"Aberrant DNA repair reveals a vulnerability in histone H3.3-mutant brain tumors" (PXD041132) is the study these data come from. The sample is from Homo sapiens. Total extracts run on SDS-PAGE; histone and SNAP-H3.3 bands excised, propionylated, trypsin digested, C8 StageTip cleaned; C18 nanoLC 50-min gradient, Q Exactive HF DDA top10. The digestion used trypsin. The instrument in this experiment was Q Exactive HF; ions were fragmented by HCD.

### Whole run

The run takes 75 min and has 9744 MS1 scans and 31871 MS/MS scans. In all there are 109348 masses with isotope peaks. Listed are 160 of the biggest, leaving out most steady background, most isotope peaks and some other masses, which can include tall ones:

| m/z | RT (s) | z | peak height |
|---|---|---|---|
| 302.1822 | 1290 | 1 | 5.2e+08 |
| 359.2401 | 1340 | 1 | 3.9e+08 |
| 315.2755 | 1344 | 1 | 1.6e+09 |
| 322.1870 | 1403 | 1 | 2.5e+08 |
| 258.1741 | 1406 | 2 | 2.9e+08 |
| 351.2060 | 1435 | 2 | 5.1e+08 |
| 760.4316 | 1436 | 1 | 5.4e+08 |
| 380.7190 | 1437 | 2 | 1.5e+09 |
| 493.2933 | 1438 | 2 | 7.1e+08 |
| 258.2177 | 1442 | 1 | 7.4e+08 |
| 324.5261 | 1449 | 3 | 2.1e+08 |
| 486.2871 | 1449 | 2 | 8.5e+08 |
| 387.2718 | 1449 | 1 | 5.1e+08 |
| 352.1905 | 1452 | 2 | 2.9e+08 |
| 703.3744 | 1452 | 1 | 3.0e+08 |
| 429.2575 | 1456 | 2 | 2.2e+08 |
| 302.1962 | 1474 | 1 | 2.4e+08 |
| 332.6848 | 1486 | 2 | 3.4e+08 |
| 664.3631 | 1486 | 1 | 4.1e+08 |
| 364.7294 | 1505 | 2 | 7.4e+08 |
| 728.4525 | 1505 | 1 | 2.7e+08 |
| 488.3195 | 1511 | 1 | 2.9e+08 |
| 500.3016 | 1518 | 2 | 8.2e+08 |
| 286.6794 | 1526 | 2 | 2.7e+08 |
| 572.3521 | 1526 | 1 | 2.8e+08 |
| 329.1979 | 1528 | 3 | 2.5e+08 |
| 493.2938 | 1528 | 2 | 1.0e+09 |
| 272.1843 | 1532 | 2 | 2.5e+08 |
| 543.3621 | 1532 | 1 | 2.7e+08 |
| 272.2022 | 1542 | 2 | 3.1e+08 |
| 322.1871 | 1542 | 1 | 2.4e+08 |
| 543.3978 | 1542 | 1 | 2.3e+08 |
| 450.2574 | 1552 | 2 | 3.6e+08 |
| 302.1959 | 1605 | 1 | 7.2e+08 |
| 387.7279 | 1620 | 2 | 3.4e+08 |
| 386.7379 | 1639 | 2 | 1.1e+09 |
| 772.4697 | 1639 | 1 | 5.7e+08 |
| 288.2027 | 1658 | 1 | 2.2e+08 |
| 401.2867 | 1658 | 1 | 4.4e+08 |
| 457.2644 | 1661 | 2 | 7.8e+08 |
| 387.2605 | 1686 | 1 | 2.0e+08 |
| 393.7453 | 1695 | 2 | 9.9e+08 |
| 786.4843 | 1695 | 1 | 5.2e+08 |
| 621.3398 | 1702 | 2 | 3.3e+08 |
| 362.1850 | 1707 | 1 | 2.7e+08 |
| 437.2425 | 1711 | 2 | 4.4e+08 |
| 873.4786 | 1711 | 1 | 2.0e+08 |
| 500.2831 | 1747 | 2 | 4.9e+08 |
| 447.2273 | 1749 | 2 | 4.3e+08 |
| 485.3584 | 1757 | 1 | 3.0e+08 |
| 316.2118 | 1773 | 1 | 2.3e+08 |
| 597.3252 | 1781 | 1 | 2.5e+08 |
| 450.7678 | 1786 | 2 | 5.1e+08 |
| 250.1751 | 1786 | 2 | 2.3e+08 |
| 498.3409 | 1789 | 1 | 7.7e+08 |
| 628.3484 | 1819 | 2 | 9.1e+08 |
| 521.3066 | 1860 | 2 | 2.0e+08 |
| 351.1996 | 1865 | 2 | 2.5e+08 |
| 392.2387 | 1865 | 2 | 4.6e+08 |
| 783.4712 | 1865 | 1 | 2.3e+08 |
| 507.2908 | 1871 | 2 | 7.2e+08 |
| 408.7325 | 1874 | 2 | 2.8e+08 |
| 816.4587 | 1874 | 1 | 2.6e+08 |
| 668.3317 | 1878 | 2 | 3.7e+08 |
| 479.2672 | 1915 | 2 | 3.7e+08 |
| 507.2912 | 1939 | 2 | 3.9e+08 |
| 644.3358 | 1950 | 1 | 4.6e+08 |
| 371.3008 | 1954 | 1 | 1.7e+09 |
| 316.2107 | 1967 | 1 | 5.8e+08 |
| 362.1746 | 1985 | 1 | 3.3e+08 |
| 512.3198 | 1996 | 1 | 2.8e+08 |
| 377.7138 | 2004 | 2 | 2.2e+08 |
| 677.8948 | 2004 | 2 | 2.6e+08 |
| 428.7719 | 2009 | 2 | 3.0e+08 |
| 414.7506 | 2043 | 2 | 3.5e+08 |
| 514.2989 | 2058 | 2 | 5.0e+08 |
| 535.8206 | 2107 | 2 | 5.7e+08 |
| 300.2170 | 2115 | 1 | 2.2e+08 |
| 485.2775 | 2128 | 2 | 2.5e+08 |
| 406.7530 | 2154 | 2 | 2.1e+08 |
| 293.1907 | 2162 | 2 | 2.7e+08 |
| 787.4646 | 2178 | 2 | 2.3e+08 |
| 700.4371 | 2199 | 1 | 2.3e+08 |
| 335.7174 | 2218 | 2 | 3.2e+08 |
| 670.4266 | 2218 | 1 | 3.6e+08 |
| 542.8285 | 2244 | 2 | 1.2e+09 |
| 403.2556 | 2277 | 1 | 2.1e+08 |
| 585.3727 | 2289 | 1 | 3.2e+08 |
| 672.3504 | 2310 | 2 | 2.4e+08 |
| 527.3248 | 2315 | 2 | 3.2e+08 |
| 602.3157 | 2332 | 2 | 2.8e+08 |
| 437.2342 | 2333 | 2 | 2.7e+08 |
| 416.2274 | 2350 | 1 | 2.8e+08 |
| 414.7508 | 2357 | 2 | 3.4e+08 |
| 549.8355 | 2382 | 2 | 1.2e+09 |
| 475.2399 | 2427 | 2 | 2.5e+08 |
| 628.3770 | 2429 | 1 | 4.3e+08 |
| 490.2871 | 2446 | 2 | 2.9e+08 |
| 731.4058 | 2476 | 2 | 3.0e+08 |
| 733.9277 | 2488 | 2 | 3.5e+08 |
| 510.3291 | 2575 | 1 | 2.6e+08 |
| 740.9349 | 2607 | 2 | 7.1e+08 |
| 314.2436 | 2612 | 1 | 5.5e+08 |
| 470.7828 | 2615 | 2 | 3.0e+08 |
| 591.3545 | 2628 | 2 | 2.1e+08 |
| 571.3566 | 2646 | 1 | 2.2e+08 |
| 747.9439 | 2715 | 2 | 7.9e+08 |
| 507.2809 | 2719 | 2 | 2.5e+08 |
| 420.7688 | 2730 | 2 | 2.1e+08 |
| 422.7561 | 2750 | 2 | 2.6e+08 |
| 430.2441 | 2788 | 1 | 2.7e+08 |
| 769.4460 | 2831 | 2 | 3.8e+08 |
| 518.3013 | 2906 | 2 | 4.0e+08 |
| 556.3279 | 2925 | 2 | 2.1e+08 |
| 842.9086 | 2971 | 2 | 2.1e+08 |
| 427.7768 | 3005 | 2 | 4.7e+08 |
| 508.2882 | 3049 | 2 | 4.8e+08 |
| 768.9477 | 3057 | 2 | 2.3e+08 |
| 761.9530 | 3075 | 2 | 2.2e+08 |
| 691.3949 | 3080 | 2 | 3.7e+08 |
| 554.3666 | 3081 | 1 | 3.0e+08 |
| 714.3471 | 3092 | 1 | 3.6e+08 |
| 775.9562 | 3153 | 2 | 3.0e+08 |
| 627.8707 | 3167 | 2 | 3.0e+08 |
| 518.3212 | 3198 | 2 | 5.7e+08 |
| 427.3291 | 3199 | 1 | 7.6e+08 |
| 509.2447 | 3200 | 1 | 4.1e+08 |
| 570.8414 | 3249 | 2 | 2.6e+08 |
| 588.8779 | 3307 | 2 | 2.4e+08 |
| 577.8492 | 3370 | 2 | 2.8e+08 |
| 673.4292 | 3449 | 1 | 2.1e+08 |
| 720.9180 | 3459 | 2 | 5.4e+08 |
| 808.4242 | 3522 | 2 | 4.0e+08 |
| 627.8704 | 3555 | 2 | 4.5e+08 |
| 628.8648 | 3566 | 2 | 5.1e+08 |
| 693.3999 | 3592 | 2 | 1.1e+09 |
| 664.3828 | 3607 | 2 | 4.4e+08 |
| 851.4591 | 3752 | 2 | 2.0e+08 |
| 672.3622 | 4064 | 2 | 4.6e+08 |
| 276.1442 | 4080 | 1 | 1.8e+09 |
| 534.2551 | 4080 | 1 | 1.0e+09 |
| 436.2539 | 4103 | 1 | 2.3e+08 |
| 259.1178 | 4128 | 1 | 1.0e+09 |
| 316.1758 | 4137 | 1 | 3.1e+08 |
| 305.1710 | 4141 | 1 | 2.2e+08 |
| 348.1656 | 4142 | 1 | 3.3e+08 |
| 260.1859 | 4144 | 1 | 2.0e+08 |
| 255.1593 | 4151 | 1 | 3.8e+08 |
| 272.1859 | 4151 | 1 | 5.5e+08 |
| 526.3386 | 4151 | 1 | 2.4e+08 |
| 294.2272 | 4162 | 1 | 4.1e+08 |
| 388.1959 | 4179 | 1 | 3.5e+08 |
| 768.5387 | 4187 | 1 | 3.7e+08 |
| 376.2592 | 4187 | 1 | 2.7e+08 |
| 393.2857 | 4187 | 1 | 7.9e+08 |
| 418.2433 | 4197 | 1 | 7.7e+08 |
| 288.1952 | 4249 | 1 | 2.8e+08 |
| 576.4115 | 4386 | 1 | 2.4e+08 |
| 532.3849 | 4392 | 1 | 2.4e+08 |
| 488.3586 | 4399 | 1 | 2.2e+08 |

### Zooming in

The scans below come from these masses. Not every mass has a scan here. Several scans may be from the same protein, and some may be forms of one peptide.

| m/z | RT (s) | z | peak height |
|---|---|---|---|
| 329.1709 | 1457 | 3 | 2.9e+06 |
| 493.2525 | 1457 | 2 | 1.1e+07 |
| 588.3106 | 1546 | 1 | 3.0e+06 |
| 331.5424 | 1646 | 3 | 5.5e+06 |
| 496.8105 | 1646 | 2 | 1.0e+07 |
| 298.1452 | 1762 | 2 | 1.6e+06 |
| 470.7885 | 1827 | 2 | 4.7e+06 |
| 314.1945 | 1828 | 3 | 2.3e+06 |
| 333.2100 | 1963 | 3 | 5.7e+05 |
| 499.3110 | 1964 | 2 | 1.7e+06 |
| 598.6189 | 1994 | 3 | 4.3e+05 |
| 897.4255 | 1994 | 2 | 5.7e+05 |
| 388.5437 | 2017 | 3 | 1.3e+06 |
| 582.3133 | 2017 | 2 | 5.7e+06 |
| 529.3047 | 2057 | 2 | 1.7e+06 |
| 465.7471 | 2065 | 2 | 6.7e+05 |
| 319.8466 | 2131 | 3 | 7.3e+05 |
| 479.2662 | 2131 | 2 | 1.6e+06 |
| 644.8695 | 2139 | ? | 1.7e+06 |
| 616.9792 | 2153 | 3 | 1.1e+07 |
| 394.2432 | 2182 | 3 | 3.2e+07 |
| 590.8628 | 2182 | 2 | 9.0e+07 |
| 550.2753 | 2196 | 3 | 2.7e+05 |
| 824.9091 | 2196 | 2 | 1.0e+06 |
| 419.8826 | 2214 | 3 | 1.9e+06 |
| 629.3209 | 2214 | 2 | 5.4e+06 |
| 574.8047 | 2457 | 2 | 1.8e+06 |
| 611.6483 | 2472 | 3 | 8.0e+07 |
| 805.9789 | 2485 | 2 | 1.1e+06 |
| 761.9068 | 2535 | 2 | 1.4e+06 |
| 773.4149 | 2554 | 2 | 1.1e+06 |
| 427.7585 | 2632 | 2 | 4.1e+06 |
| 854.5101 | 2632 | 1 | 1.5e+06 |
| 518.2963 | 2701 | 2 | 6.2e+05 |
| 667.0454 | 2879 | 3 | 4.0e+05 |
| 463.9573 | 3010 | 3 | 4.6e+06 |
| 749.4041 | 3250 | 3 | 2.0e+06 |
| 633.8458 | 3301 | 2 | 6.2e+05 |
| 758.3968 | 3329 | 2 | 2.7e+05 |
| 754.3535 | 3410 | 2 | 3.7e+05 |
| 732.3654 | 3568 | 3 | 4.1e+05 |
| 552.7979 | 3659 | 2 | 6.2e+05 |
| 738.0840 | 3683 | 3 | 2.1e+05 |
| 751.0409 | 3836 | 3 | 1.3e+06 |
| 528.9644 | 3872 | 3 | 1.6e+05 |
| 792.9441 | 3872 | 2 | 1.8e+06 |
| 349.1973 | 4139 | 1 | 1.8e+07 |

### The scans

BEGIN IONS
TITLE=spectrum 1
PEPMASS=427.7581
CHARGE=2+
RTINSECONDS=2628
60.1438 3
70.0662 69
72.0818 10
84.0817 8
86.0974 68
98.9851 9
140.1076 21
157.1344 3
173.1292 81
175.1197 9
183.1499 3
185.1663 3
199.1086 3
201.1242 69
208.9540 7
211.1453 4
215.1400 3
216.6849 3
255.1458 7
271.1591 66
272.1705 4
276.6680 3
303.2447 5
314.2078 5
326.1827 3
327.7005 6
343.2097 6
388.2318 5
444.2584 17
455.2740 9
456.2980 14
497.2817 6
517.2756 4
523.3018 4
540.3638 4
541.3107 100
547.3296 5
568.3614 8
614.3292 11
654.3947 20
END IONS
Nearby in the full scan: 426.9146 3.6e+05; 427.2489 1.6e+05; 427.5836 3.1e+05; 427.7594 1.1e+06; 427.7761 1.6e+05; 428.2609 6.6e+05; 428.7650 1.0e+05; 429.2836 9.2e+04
Possible peptides:
  SILPTAPR | 0.99
Ions assigned: 175.12: y1, 272.17: y2, 343.21: y3, 444.26: y4, 541.31: y5, 271.16: y5^2+, 654.39: y6, 327.70: y6^2+, 201.12: b2, 314.21: b3, 255.15: y2-NH3, 326.18: y3-NH3, 523.30: y5-H2O, 173.13: a2, 183.15: internal LP-CO, 199.11: internal PT, 211.15: internal LP, 70.07: Imm-P, 86.10: Imm-L/I
Another precursor seems to contribute: ANIRLPPEVNR, 3+, precursor 426.91. Ions: 388.23: y3, 455.27: b4, 517.28: y4, 568.36: b5, 614.33: y5

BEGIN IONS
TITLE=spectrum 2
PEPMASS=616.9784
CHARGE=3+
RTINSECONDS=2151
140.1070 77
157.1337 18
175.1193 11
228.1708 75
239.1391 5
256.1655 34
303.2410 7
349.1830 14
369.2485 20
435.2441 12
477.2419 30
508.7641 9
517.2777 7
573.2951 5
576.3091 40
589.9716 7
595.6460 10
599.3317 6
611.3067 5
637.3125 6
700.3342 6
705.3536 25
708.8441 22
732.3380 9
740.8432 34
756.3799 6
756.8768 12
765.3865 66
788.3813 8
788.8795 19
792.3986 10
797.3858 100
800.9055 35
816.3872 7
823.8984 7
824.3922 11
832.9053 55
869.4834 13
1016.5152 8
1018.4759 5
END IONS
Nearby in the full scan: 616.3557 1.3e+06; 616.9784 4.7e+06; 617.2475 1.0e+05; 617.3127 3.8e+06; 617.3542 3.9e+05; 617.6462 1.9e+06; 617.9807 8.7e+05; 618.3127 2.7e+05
Possible peptides:
  K[Propionyl]ALSRQEM[Oxidation]QEVQSSR | 0.70
  [Propionyl]-KALSRQEM[Oxidation]QEVQSSR | 0.15
Localization is not certain.
Ions assigned for the leading candidate: 175.12: y1, 349.18: y3, 477.24: y4, 576.31: y5, 705.35: y6, 740.84: y12^2+, 797.39: y13^2+, 832.91: y14^2+, 256.17: b2, 369.25: b3, 869.48: b7, 435.24: b7^2+, 1016.52: b8, 508.76: b8^2+, 637.31: b10^2+, 816.39: y7-NH3, 708.84: y12-CH4SO^2+, 765.39: y13-CH4SO^2+, 788.38: y13-H2O^2+, 788.88: y13-NH3^2+, 800.91: y14-CH4SO^2+, 823.90: y14-H2O^2+, 824.39: y14-NH3^2+, 239.14: b2-NH3, 157.13: a1, 228.17: a2, 595.65: prec-CH4SO^3+, 611.31: prec-NH3^3+

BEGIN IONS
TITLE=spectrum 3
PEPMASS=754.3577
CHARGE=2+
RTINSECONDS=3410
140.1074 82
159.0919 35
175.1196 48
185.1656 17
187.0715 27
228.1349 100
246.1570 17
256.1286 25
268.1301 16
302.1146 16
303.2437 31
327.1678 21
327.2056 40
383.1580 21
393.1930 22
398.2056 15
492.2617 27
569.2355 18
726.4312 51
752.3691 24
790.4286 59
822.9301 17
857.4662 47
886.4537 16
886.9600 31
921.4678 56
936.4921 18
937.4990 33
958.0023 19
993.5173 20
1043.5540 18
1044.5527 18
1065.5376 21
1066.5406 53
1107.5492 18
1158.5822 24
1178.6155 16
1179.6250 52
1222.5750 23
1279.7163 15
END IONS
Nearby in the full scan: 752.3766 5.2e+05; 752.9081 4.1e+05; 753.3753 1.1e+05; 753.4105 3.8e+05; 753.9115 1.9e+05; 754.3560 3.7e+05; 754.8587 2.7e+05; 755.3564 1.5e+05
Possible peptides:
  EGVDWMNK[Propionyl]VM[Oxidation]AR | 0.90
Ions assigned: 175.12: y1, 246.16: y2, 393.19: y3, 492.26: y4, 790.43: y6, 921.47: y7, 1107.55: y8, 1222.58: y9, 187.07: b2, 726.43: y6-CH4SO, 857.47: y7-CH4SO, 1043.55: y8-CH4SO, 1158.58: y9-CH4SO, 268.13: b3-H2O, 383.16: b4-H2O, 569.24: b5-H2O, 159.09: Imm-W, 1044.55: y8-CH4SO isotope

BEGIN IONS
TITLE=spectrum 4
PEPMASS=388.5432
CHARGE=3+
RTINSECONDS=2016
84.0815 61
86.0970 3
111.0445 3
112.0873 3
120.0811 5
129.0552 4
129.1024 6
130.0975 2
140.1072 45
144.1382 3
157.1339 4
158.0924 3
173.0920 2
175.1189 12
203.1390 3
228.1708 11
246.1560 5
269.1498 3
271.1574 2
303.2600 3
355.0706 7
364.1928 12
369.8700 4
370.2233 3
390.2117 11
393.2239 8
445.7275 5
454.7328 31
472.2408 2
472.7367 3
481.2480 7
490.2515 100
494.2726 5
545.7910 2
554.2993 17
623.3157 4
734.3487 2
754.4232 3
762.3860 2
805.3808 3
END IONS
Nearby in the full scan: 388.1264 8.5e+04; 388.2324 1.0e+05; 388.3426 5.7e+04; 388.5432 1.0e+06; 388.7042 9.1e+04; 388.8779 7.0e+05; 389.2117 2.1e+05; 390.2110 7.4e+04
Possible peptides:
  K[Propionyl]AERETFAR | 0.85
  [Propionyl]-KAERETFAR | 0.05
Localization is not certain.
Ions assigned for the leading candidate: 175.12: y1, 246.16: y2, 393.22: y3, 494.27: y4, 623.32: y5, 390.21: y6^2+, 454.73: y7^2+, 490.25: y8^2+, 271.16: b4^2+, 158.09: y1-NH3, 762.39: y6-NH3, 445.73: y7-H2O^2+, 481.25: y8-H2O^2+, 157.13: a1, 228.17: a2, 112.09: Imm-R-NH3, 120.08: Imm-F

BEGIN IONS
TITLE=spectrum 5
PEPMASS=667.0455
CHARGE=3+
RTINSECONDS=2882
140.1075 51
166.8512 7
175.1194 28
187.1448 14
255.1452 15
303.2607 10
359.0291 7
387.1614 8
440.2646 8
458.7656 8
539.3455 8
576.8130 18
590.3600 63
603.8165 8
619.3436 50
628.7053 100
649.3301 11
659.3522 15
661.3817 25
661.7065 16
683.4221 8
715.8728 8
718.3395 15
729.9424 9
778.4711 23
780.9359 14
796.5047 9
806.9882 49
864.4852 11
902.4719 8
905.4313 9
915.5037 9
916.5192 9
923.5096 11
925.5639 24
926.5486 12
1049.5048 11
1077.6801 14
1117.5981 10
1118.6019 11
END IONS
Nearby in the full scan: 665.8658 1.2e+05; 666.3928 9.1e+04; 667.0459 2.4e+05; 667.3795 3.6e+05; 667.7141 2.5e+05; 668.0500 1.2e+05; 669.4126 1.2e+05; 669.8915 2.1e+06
Possible peptides:
  DDRGPPQRPK[Propionyl]LNLK[Propionyl]PR | 0.90
Ions assigned: 175.12: y1, 683.42: y5, 796.50: y6, 1077.68: y8, 539.35: y8^2+, 729.94: y11^2+, 778.47: y12^2+, 806.99: y13^2+, 590.36: y14^3+, 628.71: y15^3+, 387.16: b3, 715.87: b12^2+, 864.49: b14^2+, 255.15: y2-NH3, 905.43: b8-NH3, 661.38: prec-NH3^3+

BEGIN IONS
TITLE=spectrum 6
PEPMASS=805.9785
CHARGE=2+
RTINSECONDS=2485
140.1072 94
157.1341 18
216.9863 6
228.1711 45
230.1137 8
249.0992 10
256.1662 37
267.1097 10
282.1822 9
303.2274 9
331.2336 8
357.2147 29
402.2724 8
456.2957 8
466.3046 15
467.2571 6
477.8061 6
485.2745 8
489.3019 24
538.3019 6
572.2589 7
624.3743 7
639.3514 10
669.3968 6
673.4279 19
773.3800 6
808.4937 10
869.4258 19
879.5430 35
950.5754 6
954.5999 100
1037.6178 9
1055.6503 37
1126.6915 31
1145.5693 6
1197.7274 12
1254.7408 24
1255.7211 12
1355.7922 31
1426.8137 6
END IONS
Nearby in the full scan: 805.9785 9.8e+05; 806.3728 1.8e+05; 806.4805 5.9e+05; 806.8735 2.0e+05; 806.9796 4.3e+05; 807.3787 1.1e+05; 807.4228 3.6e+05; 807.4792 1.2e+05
Possible peptides: no reliable match

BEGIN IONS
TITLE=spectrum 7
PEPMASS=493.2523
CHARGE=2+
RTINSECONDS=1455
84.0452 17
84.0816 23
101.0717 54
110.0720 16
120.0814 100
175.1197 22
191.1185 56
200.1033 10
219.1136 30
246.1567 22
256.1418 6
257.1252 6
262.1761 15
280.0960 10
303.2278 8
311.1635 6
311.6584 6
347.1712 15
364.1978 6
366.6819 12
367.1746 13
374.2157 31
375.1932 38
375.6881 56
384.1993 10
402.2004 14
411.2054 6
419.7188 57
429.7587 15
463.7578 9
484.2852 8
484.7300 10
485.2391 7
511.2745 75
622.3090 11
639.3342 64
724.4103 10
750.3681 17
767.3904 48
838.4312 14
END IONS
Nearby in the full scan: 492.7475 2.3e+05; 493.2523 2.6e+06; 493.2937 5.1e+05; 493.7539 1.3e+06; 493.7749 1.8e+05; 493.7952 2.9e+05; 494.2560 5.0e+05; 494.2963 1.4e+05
Possible peptides:
  FAQQHQAR | 0.99
Ions assigned: 175.12: y1, 246.16: y2, 374.22: y3, 511.27: y4, 256.14: y4^2+, 639.33: y5, 767.39: y6, 384.20: y6^2+, 838.43: y7, 419.72: y7^2+, 219.11: b2, 347.17: b3, 622.31: y5-NH3, 311.66: y5-NH3^2+, 750.37: y6-NH3, 375.69: y6-NH3^2+, 411.21: y7-NH3^2+, 191.12: a2, 200.10: internal AQ, 257.13: internal QQ, 84.05: Imm-Q-NH3, 101.07: Imm-Q, 110.07: Imm-H, 120.08: Imm-F

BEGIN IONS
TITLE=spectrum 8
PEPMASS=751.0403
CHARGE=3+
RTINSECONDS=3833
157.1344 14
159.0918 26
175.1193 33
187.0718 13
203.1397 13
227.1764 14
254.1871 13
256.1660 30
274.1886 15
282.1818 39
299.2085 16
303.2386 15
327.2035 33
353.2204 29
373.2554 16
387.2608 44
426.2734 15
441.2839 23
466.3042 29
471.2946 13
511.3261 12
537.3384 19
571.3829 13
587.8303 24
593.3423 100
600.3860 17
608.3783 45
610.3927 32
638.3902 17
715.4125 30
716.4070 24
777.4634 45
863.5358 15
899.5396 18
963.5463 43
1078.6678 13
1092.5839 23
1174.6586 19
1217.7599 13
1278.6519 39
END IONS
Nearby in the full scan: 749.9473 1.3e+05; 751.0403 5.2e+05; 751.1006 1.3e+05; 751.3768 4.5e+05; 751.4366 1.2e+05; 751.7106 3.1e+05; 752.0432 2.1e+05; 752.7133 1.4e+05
Possible peptides:
  MATEVAADALGEEWK[Propionyl]GYVVR | 0.40
Ions assigned: 175.12: y1, 274.19: y2, 373.26: y3, 593.34: y5, 777.46: y6, 963.55: y7, 1092.58: y8, 1278.65: y10, 159.09: Imm-W

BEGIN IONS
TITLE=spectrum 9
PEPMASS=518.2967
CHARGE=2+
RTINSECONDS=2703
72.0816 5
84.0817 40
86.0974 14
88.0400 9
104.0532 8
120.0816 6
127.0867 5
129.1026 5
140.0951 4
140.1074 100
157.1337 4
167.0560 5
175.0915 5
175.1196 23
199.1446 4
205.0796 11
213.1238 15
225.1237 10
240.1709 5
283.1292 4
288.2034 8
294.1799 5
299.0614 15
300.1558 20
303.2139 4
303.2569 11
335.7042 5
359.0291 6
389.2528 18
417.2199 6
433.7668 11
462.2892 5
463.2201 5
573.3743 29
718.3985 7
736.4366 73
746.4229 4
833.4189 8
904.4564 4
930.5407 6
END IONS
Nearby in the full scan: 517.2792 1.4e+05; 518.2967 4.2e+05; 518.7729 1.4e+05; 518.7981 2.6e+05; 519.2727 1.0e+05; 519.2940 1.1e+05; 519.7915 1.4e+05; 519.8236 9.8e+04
Possible peptides:
  DK[Propionyl]YK[Propionyl]TLR | 0.90
Ions assigned: 175.12: y1, 288.20: y2, 389.25: y3, 573.37: y4, 736.44: y5, 300.16: b2, 463.22: b3, 283.13: b2-NH3, 88.04: a1, 86.10: Imm-L/I

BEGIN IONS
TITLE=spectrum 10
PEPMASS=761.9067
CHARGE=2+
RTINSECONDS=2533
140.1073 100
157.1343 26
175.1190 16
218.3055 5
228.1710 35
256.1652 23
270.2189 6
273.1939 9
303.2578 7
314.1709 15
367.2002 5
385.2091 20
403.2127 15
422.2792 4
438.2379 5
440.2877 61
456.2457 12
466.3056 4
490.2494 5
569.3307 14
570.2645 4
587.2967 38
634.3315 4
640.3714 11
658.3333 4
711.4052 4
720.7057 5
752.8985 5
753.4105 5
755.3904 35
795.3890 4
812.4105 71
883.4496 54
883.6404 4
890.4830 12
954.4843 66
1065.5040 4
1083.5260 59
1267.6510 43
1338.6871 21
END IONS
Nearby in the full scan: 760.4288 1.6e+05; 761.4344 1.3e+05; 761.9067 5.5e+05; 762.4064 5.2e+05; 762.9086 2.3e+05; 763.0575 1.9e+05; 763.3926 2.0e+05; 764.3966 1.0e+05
Possible peptides:
  K[Propionyl]AK[Propionyl]EAAGPAPSPMR | 0.50
  [Propionyl]-KAK[Propionyl]EAAGPAPSPMR | 0.40
Localization is not certain.
Ions assigned for the leading candidate: 175.12: y1, 403.21: y3, 490.25: y4, 587.30: y5, 658.33: y6, 755.39: y7, 812.41: y8, 883.45: y9, 954.48: y10, 1083.53: y11, 1267.65: y12, 634.33: y12^2+, 1338.69: y13, 256.17: b2, 440.29: b3, 569.33: b4, 640.37: b5, 711.41: b6, 570.26: y5-NH3, 795.39: y8-NH3, 422.28: b3-H2O, 157.13: a1, 228.17: a2, 752.90: prec-H2O^2+, 314.17: internal K[Propionyl]E, 367.20: internal AK[Propionyl]E-H2O, 385.21: internal AK[Propionyl]E, 456.25: internal AK[Propionyl]EA

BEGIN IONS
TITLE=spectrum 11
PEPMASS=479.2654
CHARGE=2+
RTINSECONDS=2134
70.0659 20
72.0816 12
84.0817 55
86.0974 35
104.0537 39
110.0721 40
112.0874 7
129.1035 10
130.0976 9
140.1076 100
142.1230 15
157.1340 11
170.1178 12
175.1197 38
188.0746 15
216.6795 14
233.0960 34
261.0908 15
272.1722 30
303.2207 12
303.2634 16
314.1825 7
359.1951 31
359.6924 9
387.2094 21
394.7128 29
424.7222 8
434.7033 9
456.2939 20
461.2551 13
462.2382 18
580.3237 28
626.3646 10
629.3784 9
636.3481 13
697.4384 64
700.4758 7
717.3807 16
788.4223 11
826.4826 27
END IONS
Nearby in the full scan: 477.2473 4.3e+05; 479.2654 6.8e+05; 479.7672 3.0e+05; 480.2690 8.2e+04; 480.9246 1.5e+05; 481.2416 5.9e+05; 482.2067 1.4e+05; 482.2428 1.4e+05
Possible peptides:
  MEGK[Propionyl]K[Propionyl]PR | 0.90
Ions assigned: 175.12: y1, 272.17: y2, 456.29: y3, 697.44: y5, 826.48: y6, 261.09: b2, 233.10: a2, 70.07: Imm-P, 104.05: Imm-M, 112.09: Imm-R-NH3

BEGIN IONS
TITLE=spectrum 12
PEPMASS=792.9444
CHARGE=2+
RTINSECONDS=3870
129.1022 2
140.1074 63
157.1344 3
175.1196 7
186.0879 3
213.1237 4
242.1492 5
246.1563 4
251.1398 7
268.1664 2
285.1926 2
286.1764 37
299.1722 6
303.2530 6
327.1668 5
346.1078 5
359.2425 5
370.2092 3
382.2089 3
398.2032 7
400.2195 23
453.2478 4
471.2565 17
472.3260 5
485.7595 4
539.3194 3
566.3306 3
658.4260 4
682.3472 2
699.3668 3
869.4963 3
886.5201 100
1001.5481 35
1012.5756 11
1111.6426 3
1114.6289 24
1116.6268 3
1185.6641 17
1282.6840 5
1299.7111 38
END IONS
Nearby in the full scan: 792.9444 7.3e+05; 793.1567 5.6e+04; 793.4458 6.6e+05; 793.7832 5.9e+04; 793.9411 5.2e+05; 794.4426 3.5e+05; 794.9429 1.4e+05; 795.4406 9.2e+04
Possible peptides:
  TK[Propionyl]NALDPMSVLLAR | 0.90
Ions assigned: 175.12: y1, 246.16: y2, 359.24: y3, 472.33: y4, 658.43: y6, 886.52: y8, 1001.55: y9, 1114.63: y10, 1185.66: y11, 1299.71: y12, 286.18: b2, 400.22: b3, 471.26: b4, 699.37: b6, 869.50: y8-NH3, 1282.68: y12-NH3, 268.17: b2-H2O, 382.21: b3-H2O, 453.25: b4-H2O, 566.33: b5-H2O, 682.35: b6-NH3, 186.09: internal NA, 299.17: internal K[Propionyl]N, 370.21: internal K[Propionyl]NA

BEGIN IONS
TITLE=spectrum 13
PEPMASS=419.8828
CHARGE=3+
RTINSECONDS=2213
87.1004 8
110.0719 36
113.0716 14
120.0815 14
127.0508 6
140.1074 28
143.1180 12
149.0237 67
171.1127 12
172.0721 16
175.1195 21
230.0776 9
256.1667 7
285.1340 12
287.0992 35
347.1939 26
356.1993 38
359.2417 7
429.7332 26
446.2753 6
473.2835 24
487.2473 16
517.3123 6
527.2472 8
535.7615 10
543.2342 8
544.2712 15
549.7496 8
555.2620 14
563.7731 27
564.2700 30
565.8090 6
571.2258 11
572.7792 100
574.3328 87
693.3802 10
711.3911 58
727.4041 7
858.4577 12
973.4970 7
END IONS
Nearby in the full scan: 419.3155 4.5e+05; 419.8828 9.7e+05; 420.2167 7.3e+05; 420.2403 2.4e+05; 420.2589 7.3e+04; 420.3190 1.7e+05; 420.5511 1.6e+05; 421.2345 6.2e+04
Possible peptides:
  LGNDFHTNK[Propionyl]R | 0.90
Ions assigned: 175.12: y1, 359.24: y2, 473.28: y3, 574.33: y4, 711.39: y5, 356.20: y5^2+, 858.46: y6, 429.73: y6^2+, 487.25: y7^2+, 544.27: y8^2+, 572.78: y9^2+, 171.11: b2, 693.38: y5-H2O, 347.19: y5-H2O^2+, 563.77: y9-H2O^2+, 564.27: y9-NH3^2+, 143.12: a2, 172.07: internal GN, 230.08: internal ND, 285.13: internal FH, 287.10: internal GND, 110.07: Imm-H, 120.08: Imm-F

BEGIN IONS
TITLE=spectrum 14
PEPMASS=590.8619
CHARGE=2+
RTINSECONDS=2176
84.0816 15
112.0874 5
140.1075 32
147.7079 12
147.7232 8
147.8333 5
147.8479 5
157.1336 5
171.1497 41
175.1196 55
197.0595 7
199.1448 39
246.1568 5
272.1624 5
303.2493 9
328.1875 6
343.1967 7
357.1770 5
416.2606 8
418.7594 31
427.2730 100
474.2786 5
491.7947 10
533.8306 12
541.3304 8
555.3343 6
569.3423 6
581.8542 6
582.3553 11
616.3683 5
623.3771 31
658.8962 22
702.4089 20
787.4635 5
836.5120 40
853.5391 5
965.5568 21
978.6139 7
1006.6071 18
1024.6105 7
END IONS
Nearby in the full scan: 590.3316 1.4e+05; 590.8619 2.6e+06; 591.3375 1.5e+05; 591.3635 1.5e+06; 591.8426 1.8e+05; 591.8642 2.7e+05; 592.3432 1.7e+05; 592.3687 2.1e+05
Possible peptides:
  VVEPK[Propionyl]RAVAR | 0.85
Ions assigned: 175.12: y1, 246.16: y2, 416.26: y4, 853.54: y7, 427.27: y7^2+, 491.79: y8^2+, 541.33: y9^2+, 199.14: b2, 328.19: b3, 1006.61: b9, 555.33: y5-NH3, 965.56: y8-NH3, 171.15: a2, 978.61: a9, 581.85: prec-H2O^2+, 582.36: prec-NH3^2+, 112.09: Imm-R-NH3

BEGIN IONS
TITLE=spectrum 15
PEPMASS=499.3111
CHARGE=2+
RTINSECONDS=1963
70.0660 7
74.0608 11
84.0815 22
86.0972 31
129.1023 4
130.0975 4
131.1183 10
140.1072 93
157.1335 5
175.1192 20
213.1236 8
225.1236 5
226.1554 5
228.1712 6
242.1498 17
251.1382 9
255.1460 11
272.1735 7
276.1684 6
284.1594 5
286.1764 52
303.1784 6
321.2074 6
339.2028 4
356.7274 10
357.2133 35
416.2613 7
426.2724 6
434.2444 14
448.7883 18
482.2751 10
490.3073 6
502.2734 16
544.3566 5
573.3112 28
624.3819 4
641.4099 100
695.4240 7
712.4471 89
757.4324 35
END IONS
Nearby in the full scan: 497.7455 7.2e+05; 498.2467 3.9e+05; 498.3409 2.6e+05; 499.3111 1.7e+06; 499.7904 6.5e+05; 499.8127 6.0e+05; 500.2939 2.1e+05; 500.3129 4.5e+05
Possible peptides:
  TK[Propionyl]APKIQR | 0.90
Ions assigned: 175.12: y1, 303.18: y2, 416.26: y3, 544.36: y4, 641.41: y5, 321.21: y5^2+, 712.45: y6, 356.73: y6^2+, 448.79: y7^2+, 286.18: b2, 357.21: b3, 624.38: y5-NH3, 695.42: y6-NH3, 339.20: b3-H2O, 74.06: a1, 490.31: prec-H2O^2+, 226.16: internal PK, 242.15: internal IQ, 70.07: Imm-P, 84.08: Imm-K-NH3, 86.10: Imm-L/I

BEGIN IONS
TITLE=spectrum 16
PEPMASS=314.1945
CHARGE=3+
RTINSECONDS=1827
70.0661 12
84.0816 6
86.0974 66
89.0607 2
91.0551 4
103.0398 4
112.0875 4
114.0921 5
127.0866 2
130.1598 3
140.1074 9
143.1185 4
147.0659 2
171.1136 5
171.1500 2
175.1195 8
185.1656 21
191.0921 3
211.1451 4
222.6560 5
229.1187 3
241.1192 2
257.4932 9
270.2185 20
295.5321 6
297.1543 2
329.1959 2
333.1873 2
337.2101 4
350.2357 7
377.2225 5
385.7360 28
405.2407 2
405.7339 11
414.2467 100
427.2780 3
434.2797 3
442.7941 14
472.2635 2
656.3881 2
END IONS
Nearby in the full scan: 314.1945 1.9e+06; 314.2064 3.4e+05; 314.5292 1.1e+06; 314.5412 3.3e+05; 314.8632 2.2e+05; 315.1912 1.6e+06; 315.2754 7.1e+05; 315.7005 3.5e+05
Possible peptides:
  LGPK[Propionyl]RASR | 0.90
Ions assigned: 175.12: y1, 333.19: y3, 337.21: y5^2+, 385.74: y6^2+, 257.49: y6^3+, 414.25: y7^2+, 171.11: b2, 472.26: y4-NH3, 656.39: y5-NH3, 377.22: y6-NH3^2+, 405.24: y7-H2O^2+, 405.73: y7-NH3^2+, 434.28: b4-H2O, 143.12: a2, 70.07: Imm-P, 86.10: Imm-L/I, 112.09: Imm-R-NH3

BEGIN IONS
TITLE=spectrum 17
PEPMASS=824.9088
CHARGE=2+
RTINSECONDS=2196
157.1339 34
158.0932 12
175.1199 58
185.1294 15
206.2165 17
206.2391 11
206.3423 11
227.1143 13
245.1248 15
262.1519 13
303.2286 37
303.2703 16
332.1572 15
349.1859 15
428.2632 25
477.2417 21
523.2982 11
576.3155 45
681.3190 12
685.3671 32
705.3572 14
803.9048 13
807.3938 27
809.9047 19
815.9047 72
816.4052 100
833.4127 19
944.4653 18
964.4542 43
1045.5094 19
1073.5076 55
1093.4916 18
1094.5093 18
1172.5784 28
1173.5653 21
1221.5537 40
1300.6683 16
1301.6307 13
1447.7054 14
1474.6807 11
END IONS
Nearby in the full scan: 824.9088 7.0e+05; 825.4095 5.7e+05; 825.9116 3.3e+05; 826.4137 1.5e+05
Possible peptides:
  ALSRQEMQEVQSSR | 0.99
Ions assigned: 175.12: y1, 262.15: y2, 349.19: y3, 477.24: y4, 576.32: y5, 705.36: y6, 833.41: y7, 964.45: y8, 1093.49: y9, 1221.55: y10, 185.13: b2, 428.26: b4, 685.37: b6, 816.41: b7, 944.47: b8, 1073.51: b9, 1172.58: b10, 158.09: y1-NH3, 245.12: y2-NH3, 332.16: y3-NH3, 157.13: a2, 1045.51: a9, 815.90: prec-H2O^2+

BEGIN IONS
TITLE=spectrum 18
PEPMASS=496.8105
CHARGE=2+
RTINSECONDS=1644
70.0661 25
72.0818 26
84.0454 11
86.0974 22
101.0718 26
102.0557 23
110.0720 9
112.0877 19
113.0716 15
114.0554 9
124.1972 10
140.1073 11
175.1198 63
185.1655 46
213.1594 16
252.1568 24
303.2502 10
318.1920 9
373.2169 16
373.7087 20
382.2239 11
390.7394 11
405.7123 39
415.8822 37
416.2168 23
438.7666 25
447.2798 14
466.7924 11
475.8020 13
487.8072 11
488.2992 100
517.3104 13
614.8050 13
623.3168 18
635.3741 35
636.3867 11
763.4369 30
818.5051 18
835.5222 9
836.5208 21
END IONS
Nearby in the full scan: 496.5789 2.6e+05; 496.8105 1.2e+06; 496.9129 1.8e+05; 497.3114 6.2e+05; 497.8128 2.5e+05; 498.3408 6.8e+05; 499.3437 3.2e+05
Possible peptides:
  VLQHK[Propionyl]RR | 0.85
Ions assigned: 175.12: y1, 390.74: y5^2+, 447.28: y6^2+, 213.16: b2, 818.51: b6, 635.37: y4-NH3, 318.19: y4-NH3^2+, 763.44: y5-NH3, 382.22: y5-NH3^2+, 438.77: y6-NH3^2+, 185.17: a2, 487.81: prec-H2O^2+, 488.30: prec-NH3^2+, 72.08: Imm-V, 84.05: Imm-Q-NH3, 86.10: Imm-L/I, 101.07: Imm-Q, 110.07: Imm-H, 112.09: Imm-R-NH3

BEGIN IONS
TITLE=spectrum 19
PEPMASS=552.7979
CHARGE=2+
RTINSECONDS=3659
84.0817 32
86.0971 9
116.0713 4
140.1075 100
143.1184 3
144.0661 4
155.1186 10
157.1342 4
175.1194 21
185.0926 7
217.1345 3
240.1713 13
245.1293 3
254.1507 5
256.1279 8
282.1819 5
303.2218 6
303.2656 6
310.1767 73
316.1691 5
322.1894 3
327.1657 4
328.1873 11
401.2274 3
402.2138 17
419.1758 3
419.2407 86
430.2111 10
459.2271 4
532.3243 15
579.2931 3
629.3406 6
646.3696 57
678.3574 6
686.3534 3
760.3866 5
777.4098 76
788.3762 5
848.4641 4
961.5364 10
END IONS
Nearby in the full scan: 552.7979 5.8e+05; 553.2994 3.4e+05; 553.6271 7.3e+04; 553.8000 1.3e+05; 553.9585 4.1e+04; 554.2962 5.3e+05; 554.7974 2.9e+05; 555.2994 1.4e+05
Possible peptides:
  K[Propionyl]MAADIFPR | 0.80
Ions assigned: 175.12: y1, 419.24: y3, 532.32: y4, 316.17: b2, 686.35: b6, 401.23: y3-H2O, 402.21: y3-NH3, 629.34: y5-H2O, 157.13: a1, 86.10: Imm-L/I

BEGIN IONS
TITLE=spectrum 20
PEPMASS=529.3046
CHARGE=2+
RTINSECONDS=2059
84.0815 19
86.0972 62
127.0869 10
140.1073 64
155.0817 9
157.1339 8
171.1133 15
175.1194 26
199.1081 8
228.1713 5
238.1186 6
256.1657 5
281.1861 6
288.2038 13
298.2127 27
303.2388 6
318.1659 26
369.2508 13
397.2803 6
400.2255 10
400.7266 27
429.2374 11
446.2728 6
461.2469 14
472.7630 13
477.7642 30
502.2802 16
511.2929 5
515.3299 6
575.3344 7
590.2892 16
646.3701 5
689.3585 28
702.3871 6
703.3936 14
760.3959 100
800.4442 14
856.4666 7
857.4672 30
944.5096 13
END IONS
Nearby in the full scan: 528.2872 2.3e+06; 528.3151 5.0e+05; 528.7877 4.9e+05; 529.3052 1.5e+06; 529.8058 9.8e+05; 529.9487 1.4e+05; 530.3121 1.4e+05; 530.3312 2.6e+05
Possible peptides:
  IK[Propionyl]AVEGQTR | 0.90
Ions assigned: 175.12: y1, 461.25: y4, 590.29: y5, 689.36: y6, 760.40: y7, 944.51: y8, 472.76: y8^2+, 298.21: b2, 369.25: b3, 281.19: b2-NH3, 171.11: internal AV, 228.17: internal K[Propionyl]A-CO, 256.17: internal K[Propionyl]A, 86.10: Imm-L/I

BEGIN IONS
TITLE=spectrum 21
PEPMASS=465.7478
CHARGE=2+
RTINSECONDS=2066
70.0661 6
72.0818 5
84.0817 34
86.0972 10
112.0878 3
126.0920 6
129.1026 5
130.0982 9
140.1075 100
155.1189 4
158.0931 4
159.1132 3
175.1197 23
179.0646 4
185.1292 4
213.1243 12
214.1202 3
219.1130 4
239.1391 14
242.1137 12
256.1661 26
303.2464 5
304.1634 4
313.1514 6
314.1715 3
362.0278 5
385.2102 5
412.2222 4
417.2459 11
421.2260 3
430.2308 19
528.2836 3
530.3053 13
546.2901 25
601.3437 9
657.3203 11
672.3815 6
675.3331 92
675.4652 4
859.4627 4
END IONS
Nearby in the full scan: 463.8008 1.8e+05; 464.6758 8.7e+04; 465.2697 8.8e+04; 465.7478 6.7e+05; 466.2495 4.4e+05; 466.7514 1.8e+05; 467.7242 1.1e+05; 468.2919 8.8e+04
Possible peptides:
  AK[Propionyl]EELER | 0.90
Ions assigned: 175.12: y1, 304.16: y2, 417.25: y3, 546.29: y4, 675.33: y5, 859.46: y6, 430.23: y6^2+, 256.17: b2, 385.21: b3, 314.17: b5^2+, 158.09: y1-NH3, 528.28: y4-H2O, 657.32: y5-H2O, 421.23: y6-H2O^2+, 239.14: b2-NH3, 86.10: Imm-L/I, 112.09: Imm-R-NH3

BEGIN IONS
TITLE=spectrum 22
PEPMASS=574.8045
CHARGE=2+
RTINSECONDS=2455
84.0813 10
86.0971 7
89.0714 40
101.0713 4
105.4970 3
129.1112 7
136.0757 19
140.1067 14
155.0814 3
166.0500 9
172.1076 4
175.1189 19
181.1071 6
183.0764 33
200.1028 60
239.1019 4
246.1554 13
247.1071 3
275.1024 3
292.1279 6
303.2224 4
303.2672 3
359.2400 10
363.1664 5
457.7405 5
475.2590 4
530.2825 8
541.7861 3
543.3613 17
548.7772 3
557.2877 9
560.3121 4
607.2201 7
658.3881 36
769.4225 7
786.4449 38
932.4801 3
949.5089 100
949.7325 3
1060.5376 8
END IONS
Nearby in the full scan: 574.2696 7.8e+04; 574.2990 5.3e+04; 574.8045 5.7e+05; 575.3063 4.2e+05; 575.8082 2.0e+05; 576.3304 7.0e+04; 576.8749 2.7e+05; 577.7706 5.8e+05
Possible peptides:
  AQYQDK[Propionyl]LAR | 0.90
Ions assigned: 175.12: y1, 246.16: y2, 359.24: y3, 543.36: y4, 658.39: y5, 786.44: y6, 949.51: y7, 475.26: y7^2+, 200.10: b2, 363.17: b3, 769.42: y6-NH3, 932.48: y7-NH3, 1060.54: y8-NH3, 530.28: y8-H2O^2+, 183.08: b2-NH3, 172.11: a2, 292.13: internal QY, 86.10: Imm-L/I, 101.07: Imm-Q, 136.08: Imm-Y

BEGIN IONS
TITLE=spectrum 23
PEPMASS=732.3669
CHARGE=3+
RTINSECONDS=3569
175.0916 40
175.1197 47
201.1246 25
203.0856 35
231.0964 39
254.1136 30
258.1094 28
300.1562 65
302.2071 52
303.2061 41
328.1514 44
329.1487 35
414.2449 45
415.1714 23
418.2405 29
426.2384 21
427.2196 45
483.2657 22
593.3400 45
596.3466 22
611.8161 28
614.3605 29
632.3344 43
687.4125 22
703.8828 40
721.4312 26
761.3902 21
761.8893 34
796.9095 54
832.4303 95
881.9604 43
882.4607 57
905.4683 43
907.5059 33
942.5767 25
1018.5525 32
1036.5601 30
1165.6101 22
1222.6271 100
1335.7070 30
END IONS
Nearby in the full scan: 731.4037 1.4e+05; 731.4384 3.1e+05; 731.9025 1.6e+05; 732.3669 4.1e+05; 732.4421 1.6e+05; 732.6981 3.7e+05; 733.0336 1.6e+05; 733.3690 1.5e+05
Possible peptides:
  MATEVAADALGEEWKGYVVR | 0.99
Ions assigned: 175.12: y1, 593.34: y5, 721.43: y6, 1036.56: y8, 1165.61: y9, 1222.63: y10, 611.82: y10^2+, 1335.71: y11, 703.88: y12^2+, 761.39: y13^2+, 796.91: y14^2+, 832.43: y15^2+, 881.96: y16^2+, 203.09: b2, 1018.55: y8-H2O, 415.17: b4-H2O, 175.09: a2, 231.10: internal TE, 258.11: internal AAD, 300.16: internal EVA, 329.15: internal AADA, 761.89: y13^2+ isotope, 882.46: y16^2+ isotope

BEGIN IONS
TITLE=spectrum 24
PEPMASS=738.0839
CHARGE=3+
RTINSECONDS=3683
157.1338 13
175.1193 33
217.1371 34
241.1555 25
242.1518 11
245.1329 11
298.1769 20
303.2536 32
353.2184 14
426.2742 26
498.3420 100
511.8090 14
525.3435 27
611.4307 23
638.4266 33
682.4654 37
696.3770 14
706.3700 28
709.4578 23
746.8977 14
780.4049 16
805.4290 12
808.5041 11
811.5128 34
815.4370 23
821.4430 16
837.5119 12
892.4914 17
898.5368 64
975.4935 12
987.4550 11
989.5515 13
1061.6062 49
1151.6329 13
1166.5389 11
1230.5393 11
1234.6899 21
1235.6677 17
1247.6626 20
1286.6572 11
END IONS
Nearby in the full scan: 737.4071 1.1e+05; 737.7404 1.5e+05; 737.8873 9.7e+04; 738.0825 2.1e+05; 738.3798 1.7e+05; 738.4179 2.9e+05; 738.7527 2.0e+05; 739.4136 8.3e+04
Possible peptides:
  K[Propionyl]GK[Propionyl]VLAQQGEYSEAIPILR | 0.60
  [Propionyl]-KGK[Propionyl]VLAQQGEYSEAIPILR | 0.30
Localization is not certain.
Ions assigned for the leading candidate: 175.12: y1, 498.34: y4, 611.43: y5, 682.47: y6, 811.51: y7, 898.54: y8, 1061.61: y9, 1247.66: y11, 242.15: b2, 426.27: b3, 525.34: b4, 638.43: b5, 709.46: b6, 837.51: b7, 511.81: b9^2+, 1151.63: b10, 241.16: y4-NH3^2+, 157.13: a1

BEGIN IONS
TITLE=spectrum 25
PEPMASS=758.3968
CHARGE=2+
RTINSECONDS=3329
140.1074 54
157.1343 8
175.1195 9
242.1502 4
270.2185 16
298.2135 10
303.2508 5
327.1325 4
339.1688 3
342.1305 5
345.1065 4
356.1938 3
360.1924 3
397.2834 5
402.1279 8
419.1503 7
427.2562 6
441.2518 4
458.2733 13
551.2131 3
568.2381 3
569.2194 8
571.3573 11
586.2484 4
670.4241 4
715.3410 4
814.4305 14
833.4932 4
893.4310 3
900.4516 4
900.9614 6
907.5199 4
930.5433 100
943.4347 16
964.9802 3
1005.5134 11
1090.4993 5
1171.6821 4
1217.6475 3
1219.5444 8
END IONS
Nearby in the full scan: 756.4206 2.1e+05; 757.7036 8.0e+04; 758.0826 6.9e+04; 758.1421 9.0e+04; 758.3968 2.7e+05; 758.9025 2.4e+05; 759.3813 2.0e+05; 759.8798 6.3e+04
Possible peptides:
  DDNGK[Propionyl]PYVLPSVR | 0.90
Ions assigned: 175.12: y1, 458.27: y4, 571.36: y5, 670.42: y6, 833.49: y7, 930.54: y8, 1171.68: y10, 345.11: b3, 402.13: b4, 586.25: b5, 441.25: y4-NH3, 568.24: b5-H2O, 569.22: b5-NH3, 242.15: internal GK[Propionyl], 356.19: internal NGK[Propionyl], 360.19: internal PYV

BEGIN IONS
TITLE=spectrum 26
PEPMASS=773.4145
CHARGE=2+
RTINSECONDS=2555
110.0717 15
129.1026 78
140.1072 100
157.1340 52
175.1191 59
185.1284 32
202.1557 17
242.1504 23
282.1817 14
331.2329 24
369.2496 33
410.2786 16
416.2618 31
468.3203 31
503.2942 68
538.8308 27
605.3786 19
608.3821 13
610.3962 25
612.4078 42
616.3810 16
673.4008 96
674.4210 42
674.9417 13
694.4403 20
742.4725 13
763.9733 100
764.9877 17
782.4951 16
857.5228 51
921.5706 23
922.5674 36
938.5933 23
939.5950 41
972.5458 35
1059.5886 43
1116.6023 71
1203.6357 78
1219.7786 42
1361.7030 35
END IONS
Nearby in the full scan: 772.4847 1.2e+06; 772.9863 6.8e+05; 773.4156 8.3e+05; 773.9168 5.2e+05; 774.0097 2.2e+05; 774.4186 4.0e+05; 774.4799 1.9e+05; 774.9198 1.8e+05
Possible peptides:
  LAGTSGSDK[Propionyl]GLSGK[Propionyl]R | 0.90
Ions assigned: 175.12: y1, 416.26: y3, 503.29: y4, 616.38: y5, 673.40: y6, 857.52: y7, 972.55: y8, 1059.59: y9, 1116.60: y10, 1203.64: y11, 1361.70: y13, 185.13: b2, 242.15: b3, 157.13: a2

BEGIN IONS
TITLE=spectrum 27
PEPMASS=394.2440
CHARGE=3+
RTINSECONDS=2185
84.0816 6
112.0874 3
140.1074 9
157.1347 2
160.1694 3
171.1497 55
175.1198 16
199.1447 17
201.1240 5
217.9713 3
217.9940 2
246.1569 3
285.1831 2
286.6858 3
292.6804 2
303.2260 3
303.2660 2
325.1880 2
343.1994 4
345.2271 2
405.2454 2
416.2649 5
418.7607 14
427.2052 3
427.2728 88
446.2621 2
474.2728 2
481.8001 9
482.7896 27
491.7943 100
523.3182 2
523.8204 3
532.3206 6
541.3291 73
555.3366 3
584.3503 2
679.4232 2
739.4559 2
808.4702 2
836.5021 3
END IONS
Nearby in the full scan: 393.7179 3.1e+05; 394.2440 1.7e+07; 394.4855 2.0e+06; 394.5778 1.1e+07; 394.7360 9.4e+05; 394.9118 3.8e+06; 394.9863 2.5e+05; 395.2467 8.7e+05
The same neutral mass as scan 14, at another charge and at about the same time. Shared peaks include scan 14's b2, y1, y2, y4, y7^2+, y8^2+ and y9^2+.
Possible peptides:
  VVEPK[Propionyl]RAVAR | 0.90
Ions assigned: 175.12: y1, 246.16: y2, 345.23: y3, 416.26: y4, 286.69: y5^2+, 427.27: y7^2+, 285.18: y7^3+, 491.79: y8^2+, 541.33: y9^2+, 199.14: b2, 836.50: b7, 555.34: y5-NH3, 739.46: y6-NH3, 482.79: y8-H2O^2+, 532.32: y9-H2O^2+, 171.15: a2, 679.42: internal PK[Propionyl]RAVA, 112.09: Imm-R-NH3

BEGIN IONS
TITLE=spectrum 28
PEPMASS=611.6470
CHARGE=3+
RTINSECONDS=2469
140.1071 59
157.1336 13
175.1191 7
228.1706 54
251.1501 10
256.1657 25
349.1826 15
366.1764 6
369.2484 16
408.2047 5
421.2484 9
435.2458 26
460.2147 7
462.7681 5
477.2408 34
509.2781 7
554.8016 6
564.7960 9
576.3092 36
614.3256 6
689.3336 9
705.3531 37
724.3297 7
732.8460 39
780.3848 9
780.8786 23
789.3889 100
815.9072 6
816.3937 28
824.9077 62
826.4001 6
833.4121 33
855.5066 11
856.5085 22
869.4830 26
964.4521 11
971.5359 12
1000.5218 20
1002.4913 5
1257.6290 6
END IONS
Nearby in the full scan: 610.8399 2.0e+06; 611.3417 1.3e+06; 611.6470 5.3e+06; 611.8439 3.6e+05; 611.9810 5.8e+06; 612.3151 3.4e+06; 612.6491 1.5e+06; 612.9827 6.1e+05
Relative to scan 17, the neutral mass is about 184.12 Da heavier. Shared peaks include scan 17's y1, y3, y4, y5, y6, y7 and y8. Shifted by that mass: scan 17's b2 to 369.25 (b3 here), b6 to 869.48 (b7 here), b7 to 1000.52 (b8 here), b9 to 1257.63 (b10 here).
Possible peptides:
  K[Propionyl]ALSRQEMQEVQSSR | 0.85
Ions assigned: 175.12: y1, 349.18: y3, 477.24: y4, 576.31: y5, 705.35: y6, 833.41: y7, 964.45: y8, 689.33: y11^2+, 732.85: y12^2+, 789.39: y13^2+, 824.91: y14^2+, 256.17: b2, 369.25: b3, 869.48: b7, 435.25: b7^2+, 1000.52: b8, 564.80: b9^2+, 1257.63: b10, 460.21: y4-NH3, 408.20: y7-H2O^2+, 724.33: y12-NH3^2+, 780.38: y13-H2O^2+, 780.88: y13-NH3^2+, 815.91: y14-H2O^2+, 157.13: a1, 228.17: a2

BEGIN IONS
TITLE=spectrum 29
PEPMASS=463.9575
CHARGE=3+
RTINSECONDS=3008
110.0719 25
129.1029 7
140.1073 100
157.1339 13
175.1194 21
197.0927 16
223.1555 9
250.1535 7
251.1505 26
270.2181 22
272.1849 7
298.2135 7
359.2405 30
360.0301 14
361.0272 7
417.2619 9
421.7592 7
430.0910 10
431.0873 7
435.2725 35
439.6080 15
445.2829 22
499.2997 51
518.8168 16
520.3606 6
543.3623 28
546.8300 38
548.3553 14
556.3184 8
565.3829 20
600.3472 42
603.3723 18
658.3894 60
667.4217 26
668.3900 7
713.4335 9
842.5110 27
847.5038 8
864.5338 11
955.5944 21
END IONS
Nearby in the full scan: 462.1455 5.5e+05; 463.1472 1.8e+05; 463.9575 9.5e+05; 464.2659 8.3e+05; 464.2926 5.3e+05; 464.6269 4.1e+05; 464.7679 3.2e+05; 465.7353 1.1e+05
Possible peptides: no confident match

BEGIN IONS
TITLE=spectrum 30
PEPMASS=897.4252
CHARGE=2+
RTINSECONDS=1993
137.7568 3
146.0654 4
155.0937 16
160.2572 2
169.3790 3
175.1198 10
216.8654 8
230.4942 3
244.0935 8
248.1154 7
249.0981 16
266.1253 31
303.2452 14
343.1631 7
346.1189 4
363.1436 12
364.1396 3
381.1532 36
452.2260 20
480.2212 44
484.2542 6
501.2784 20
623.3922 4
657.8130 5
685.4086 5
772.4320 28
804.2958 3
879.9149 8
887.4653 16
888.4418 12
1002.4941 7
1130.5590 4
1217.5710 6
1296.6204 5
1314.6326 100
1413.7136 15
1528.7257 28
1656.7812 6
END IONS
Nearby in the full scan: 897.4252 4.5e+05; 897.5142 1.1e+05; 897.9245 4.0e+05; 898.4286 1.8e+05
Possible peptides:
  HQDVPSQDDSK[Propionyl]PTQR | 0.90
Ions assigned: 175.12: y1, 501.28: y4, 685.41: y5, 772.43: y6, 887.47: y7, 1002.49: y8, 1130.56: y9, 1217.57: y10, 1314.63: y11, 657.81: y11^2+, 1413.71: y12, 1528.73: y13, 1656.78: y14, 266.13: b2, 381.15: b3, 480.22: b4, 484.25: y4-NH3, 1296.62: y11-H2O, 248.12: b2-H2O, 249.10: b2-NH3, 363.14: b3-H2O, 452.23: a4, 244.09: internal QD, 343.16: internal QDV

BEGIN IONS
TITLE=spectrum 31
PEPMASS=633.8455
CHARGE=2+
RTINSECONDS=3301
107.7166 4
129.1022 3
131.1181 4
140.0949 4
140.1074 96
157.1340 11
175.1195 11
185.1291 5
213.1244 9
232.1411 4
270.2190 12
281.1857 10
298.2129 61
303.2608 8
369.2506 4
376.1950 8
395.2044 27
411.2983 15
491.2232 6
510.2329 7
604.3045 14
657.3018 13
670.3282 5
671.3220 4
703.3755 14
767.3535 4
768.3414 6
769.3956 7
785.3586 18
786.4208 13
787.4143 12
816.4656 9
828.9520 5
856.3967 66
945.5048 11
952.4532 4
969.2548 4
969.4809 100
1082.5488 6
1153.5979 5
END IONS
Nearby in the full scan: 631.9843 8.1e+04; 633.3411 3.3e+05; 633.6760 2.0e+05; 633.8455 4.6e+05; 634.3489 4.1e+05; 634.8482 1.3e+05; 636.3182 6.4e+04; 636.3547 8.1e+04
Possible peptides:
  LK[Propionyl]LAQFDYGR | 0.90
Ions assigned: 175.12: y1, 232.14: y2, 395.20: y3, 510.23: y4, 657.30: y5, 785.36: y6, 856.40: y7, 969.48: y8, 1153.60: y9, 298.21: b2, 411.30: b3, 767.35: y6-H2O, 952.45: y8-NH3, 281.19: b2-NH3, 270.22: a2, 157.13: internal LA-CO, 185.13: internal LA, 369.25: internal K[Propionyl]LA

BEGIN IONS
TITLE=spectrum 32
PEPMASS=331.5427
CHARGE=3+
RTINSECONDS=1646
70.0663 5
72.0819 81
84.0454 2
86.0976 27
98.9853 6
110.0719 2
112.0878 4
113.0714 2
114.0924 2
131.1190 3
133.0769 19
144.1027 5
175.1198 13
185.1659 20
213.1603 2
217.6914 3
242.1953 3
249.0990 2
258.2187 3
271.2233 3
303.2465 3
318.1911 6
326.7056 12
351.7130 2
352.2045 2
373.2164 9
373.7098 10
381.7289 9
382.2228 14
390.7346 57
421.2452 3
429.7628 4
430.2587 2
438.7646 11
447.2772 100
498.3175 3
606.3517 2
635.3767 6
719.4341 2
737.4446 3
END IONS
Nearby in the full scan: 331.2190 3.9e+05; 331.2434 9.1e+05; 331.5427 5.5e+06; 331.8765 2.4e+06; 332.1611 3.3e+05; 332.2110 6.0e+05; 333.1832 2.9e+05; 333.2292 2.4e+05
Same neutral mass as scan 18, at another charge and at about the same time. Recurring here: that scan's b2, y1, y5^2+ and y6^2+.
Possible peptides:
  VLQHK[Propionyl]RR | 0.90
Ions assigned: 175.12: y1, 326.71: y4^2+, 390.73: y5^2+, 447.28: y6^2+, 213.16: b2, 498.32: y3-NH3, 635.38: y4-NH3, 318.19: y4-NH3^2+, 382.22: y5-NH3^2+, 438.76: y6-NH3^2+, 185.17: a2, 606.35: internal QHK[Propionyl]R, 72.08: Imm-V, 84.05: Imm-Q-NH3, 86.10: Imm-L/I, 110.07: Imm-H, 112.09: Imm-R-NH3

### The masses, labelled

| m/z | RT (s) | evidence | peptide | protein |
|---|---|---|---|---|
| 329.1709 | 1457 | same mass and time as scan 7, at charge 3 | FAQQHQAR | NDUFV1 |
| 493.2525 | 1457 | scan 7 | FAQQHQAR | NDUFV1 |
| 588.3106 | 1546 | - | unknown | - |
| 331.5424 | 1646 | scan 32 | VLQHK[Propionyl]RR | RPS6 |
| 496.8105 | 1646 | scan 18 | VLQHK[Propionyl]RR | RPS6 |
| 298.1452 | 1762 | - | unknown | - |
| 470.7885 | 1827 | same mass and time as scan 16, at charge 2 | LGPK[Propionyl]RASR | RPS6 |
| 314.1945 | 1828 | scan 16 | LGPK[Propionyl]RASR | RPS6 |
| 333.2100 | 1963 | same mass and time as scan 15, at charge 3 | TK[Propionyl]APKIQR | RPS6 |
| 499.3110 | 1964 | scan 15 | TK[Propionyl]APKIQR | RPS6 |
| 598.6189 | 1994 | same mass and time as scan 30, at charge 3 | HQDVPSQDDSK[Propionyl]PTQR | AASDHPPT |
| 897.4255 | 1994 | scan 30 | HQDVPSQDDSK[Propionyl]PTQR | AASDHPPT |
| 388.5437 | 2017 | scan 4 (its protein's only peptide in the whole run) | K[Propionyl]AERETFAR (site uncertain) | MRPL52 (rests on one peptide) |
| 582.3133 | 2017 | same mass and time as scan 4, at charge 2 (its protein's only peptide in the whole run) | K[Propionyl]AERETFAR (site uncertain) | MRPL52 (rests on one peptide) |
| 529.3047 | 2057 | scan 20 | IK[Propionyl]AVEGQTR | NHERF2 |
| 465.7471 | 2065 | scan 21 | AK[Propionyl]EELER | EZR (or a close relative) |
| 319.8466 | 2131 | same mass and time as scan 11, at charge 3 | MEGK[Propionyl]K[Propionyl]PR | PES1 |
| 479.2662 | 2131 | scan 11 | MEGK[Propionyl]K[Propionyl]PR | PES1 |
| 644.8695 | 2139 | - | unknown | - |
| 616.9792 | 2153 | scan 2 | K[Propionyl]ALSRQEM[Oxidation]QEVQSSR (site uncertain) | HNRNPA2B1 |
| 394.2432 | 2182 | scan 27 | VVEPK[Propionyl]RAVAR | HNRNPA2B1 |
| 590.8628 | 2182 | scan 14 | VVEPK[Propionyl]RAVAR | HNRNPA2B1 |
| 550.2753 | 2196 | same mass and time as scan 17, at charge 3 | ALSRQEMQEVQSSR | HNRNPA2B1 |
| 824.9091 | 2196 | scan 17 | ALSRQEMQEVQSSR | HNRNPA2B1 |
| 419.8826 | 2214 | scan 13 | LGNDFHTNK[Propionyl]R | RPS17 |
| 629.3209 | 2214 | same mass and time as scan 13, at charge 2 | LGNDFHTNK[Propionyl]R | RPS17 |
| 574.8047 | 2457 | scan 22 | AQYQDK[Propionyl]LAR | ATAD3A (or a close relative) |
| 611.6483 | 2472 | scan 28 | K[Propionyl]ALSRQEMQEVQSSR | HNRNPA2B1 |
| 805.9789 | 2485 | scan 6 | unknown | - |
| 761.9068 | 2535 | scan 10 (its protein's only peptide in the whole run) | K[Propionyl]AK[Propionyl]EAAGPAPSPMR (site uncertain) | CDC20 (rests on one peptide) |
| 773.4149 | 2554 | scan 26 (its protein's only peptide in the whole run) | LAGTSGSDK[Propionyl]GLSGK[Propionyl]R | THYN1 (rests on one peptide) |
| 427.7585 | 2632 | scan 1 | SILPTAPR | EIF4B |
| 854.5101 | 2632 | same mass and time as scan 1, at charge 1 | SILPTAPR | EIF4B |
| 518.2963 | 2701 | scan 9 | DK[Propionyl]YK[Propionyl]TLR | EZR (or a close relative) |
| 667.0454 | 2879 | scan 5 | DDRGPPQRPK[Propionyl]LNLK[Propionyl]PR | EIF4B |
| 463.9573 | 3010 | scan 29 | unknown | - |
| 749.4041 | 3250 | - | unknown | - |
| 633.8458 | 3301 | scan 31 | LK[Propionyl]LAQFDYGR | ATAD3A (or a close relative) |
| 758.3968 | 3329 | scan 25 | DDNGK[Propionyl]PYVLPSVR | GOT2 |
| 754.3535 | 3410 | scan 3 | EGVDWMNK[Propionyl]VM[Oxidation]AR | NDUFV1 |
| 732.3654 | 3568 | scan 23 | MATEVAADALGEEWKGYVVR | RPS6 |
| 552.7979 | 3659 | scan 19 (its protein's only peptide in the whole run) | K[Propionyl]MAADIFPR (uncertain) | BTBD3, if the peptide is right (rests on one peptide) |
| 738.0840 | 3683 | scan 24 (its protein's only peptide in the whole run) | K[Propionyl]GK[Propionyl]VLAQQGEYSEAIPILR (site uncertain) | FKBP8 (rests on one peptide) |
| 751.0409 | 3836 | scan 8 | MATEVAADALGEEWK[Propionyl]GYVVR (only a guess) | RPS6, if the peptide is right |
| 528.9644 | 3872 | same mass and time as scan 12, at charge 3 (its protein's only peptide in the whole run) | TK[Propionyl]NALDPMSVLLAR | PRCP (rests on one peptide) |
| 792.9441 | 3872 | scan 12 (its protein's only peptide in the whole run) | TK[Propionyl]NALDPMSVLLAR | PRCP (rests on one peptide) |
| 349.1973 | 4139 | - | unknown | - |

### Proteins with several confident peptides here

- Scans 1 and 5: 2 peptides of Eukaryotic translation initiation factor 4B (EIF4B, P23588). These scans cover residues 71-78 and 324-339 of its 611 residues.
- Scans 2, 14, 17, 27 and 28: 3 peptides of Heterogeneous nuclear ribonucleoproteins A2/B1 (HNRNPA2B1, P22626). These scans cover residues 90-99 and 186-200 of its 353 residues.
- Scans 3 and 7: 2 peptides of NADH dehydrogenase [ubiquinone] flavoprotein 1, mitochondrial (NDUFV1, P49821). These scans cover residues 387-398 and 453-460 of its 464 residues.
- Scans 9 and 21: 2 peptides of Ezrin (EZR, P15311). These scans cover residues 399-405 and 563-569 of its 586 residues. Each could also come from a close relative.
- Scans 15, 16, 18, 23 and 32: 4 peptides of Small ribosomal subunit protein eS6 (RPS6, P62753). These scans cover residues 32-51, 133-140, 171-178 and 184-190 of its 249 residues. Scan 8 may belong here too.
- Scans 22 and 31: 2 peptides of ATPase family AAA domain-containing protein 3A (ATAD3A, Q9NVI7). These scans cover residues 130-138 and 504-513 of its 586 residues. Each could also come from a close relative.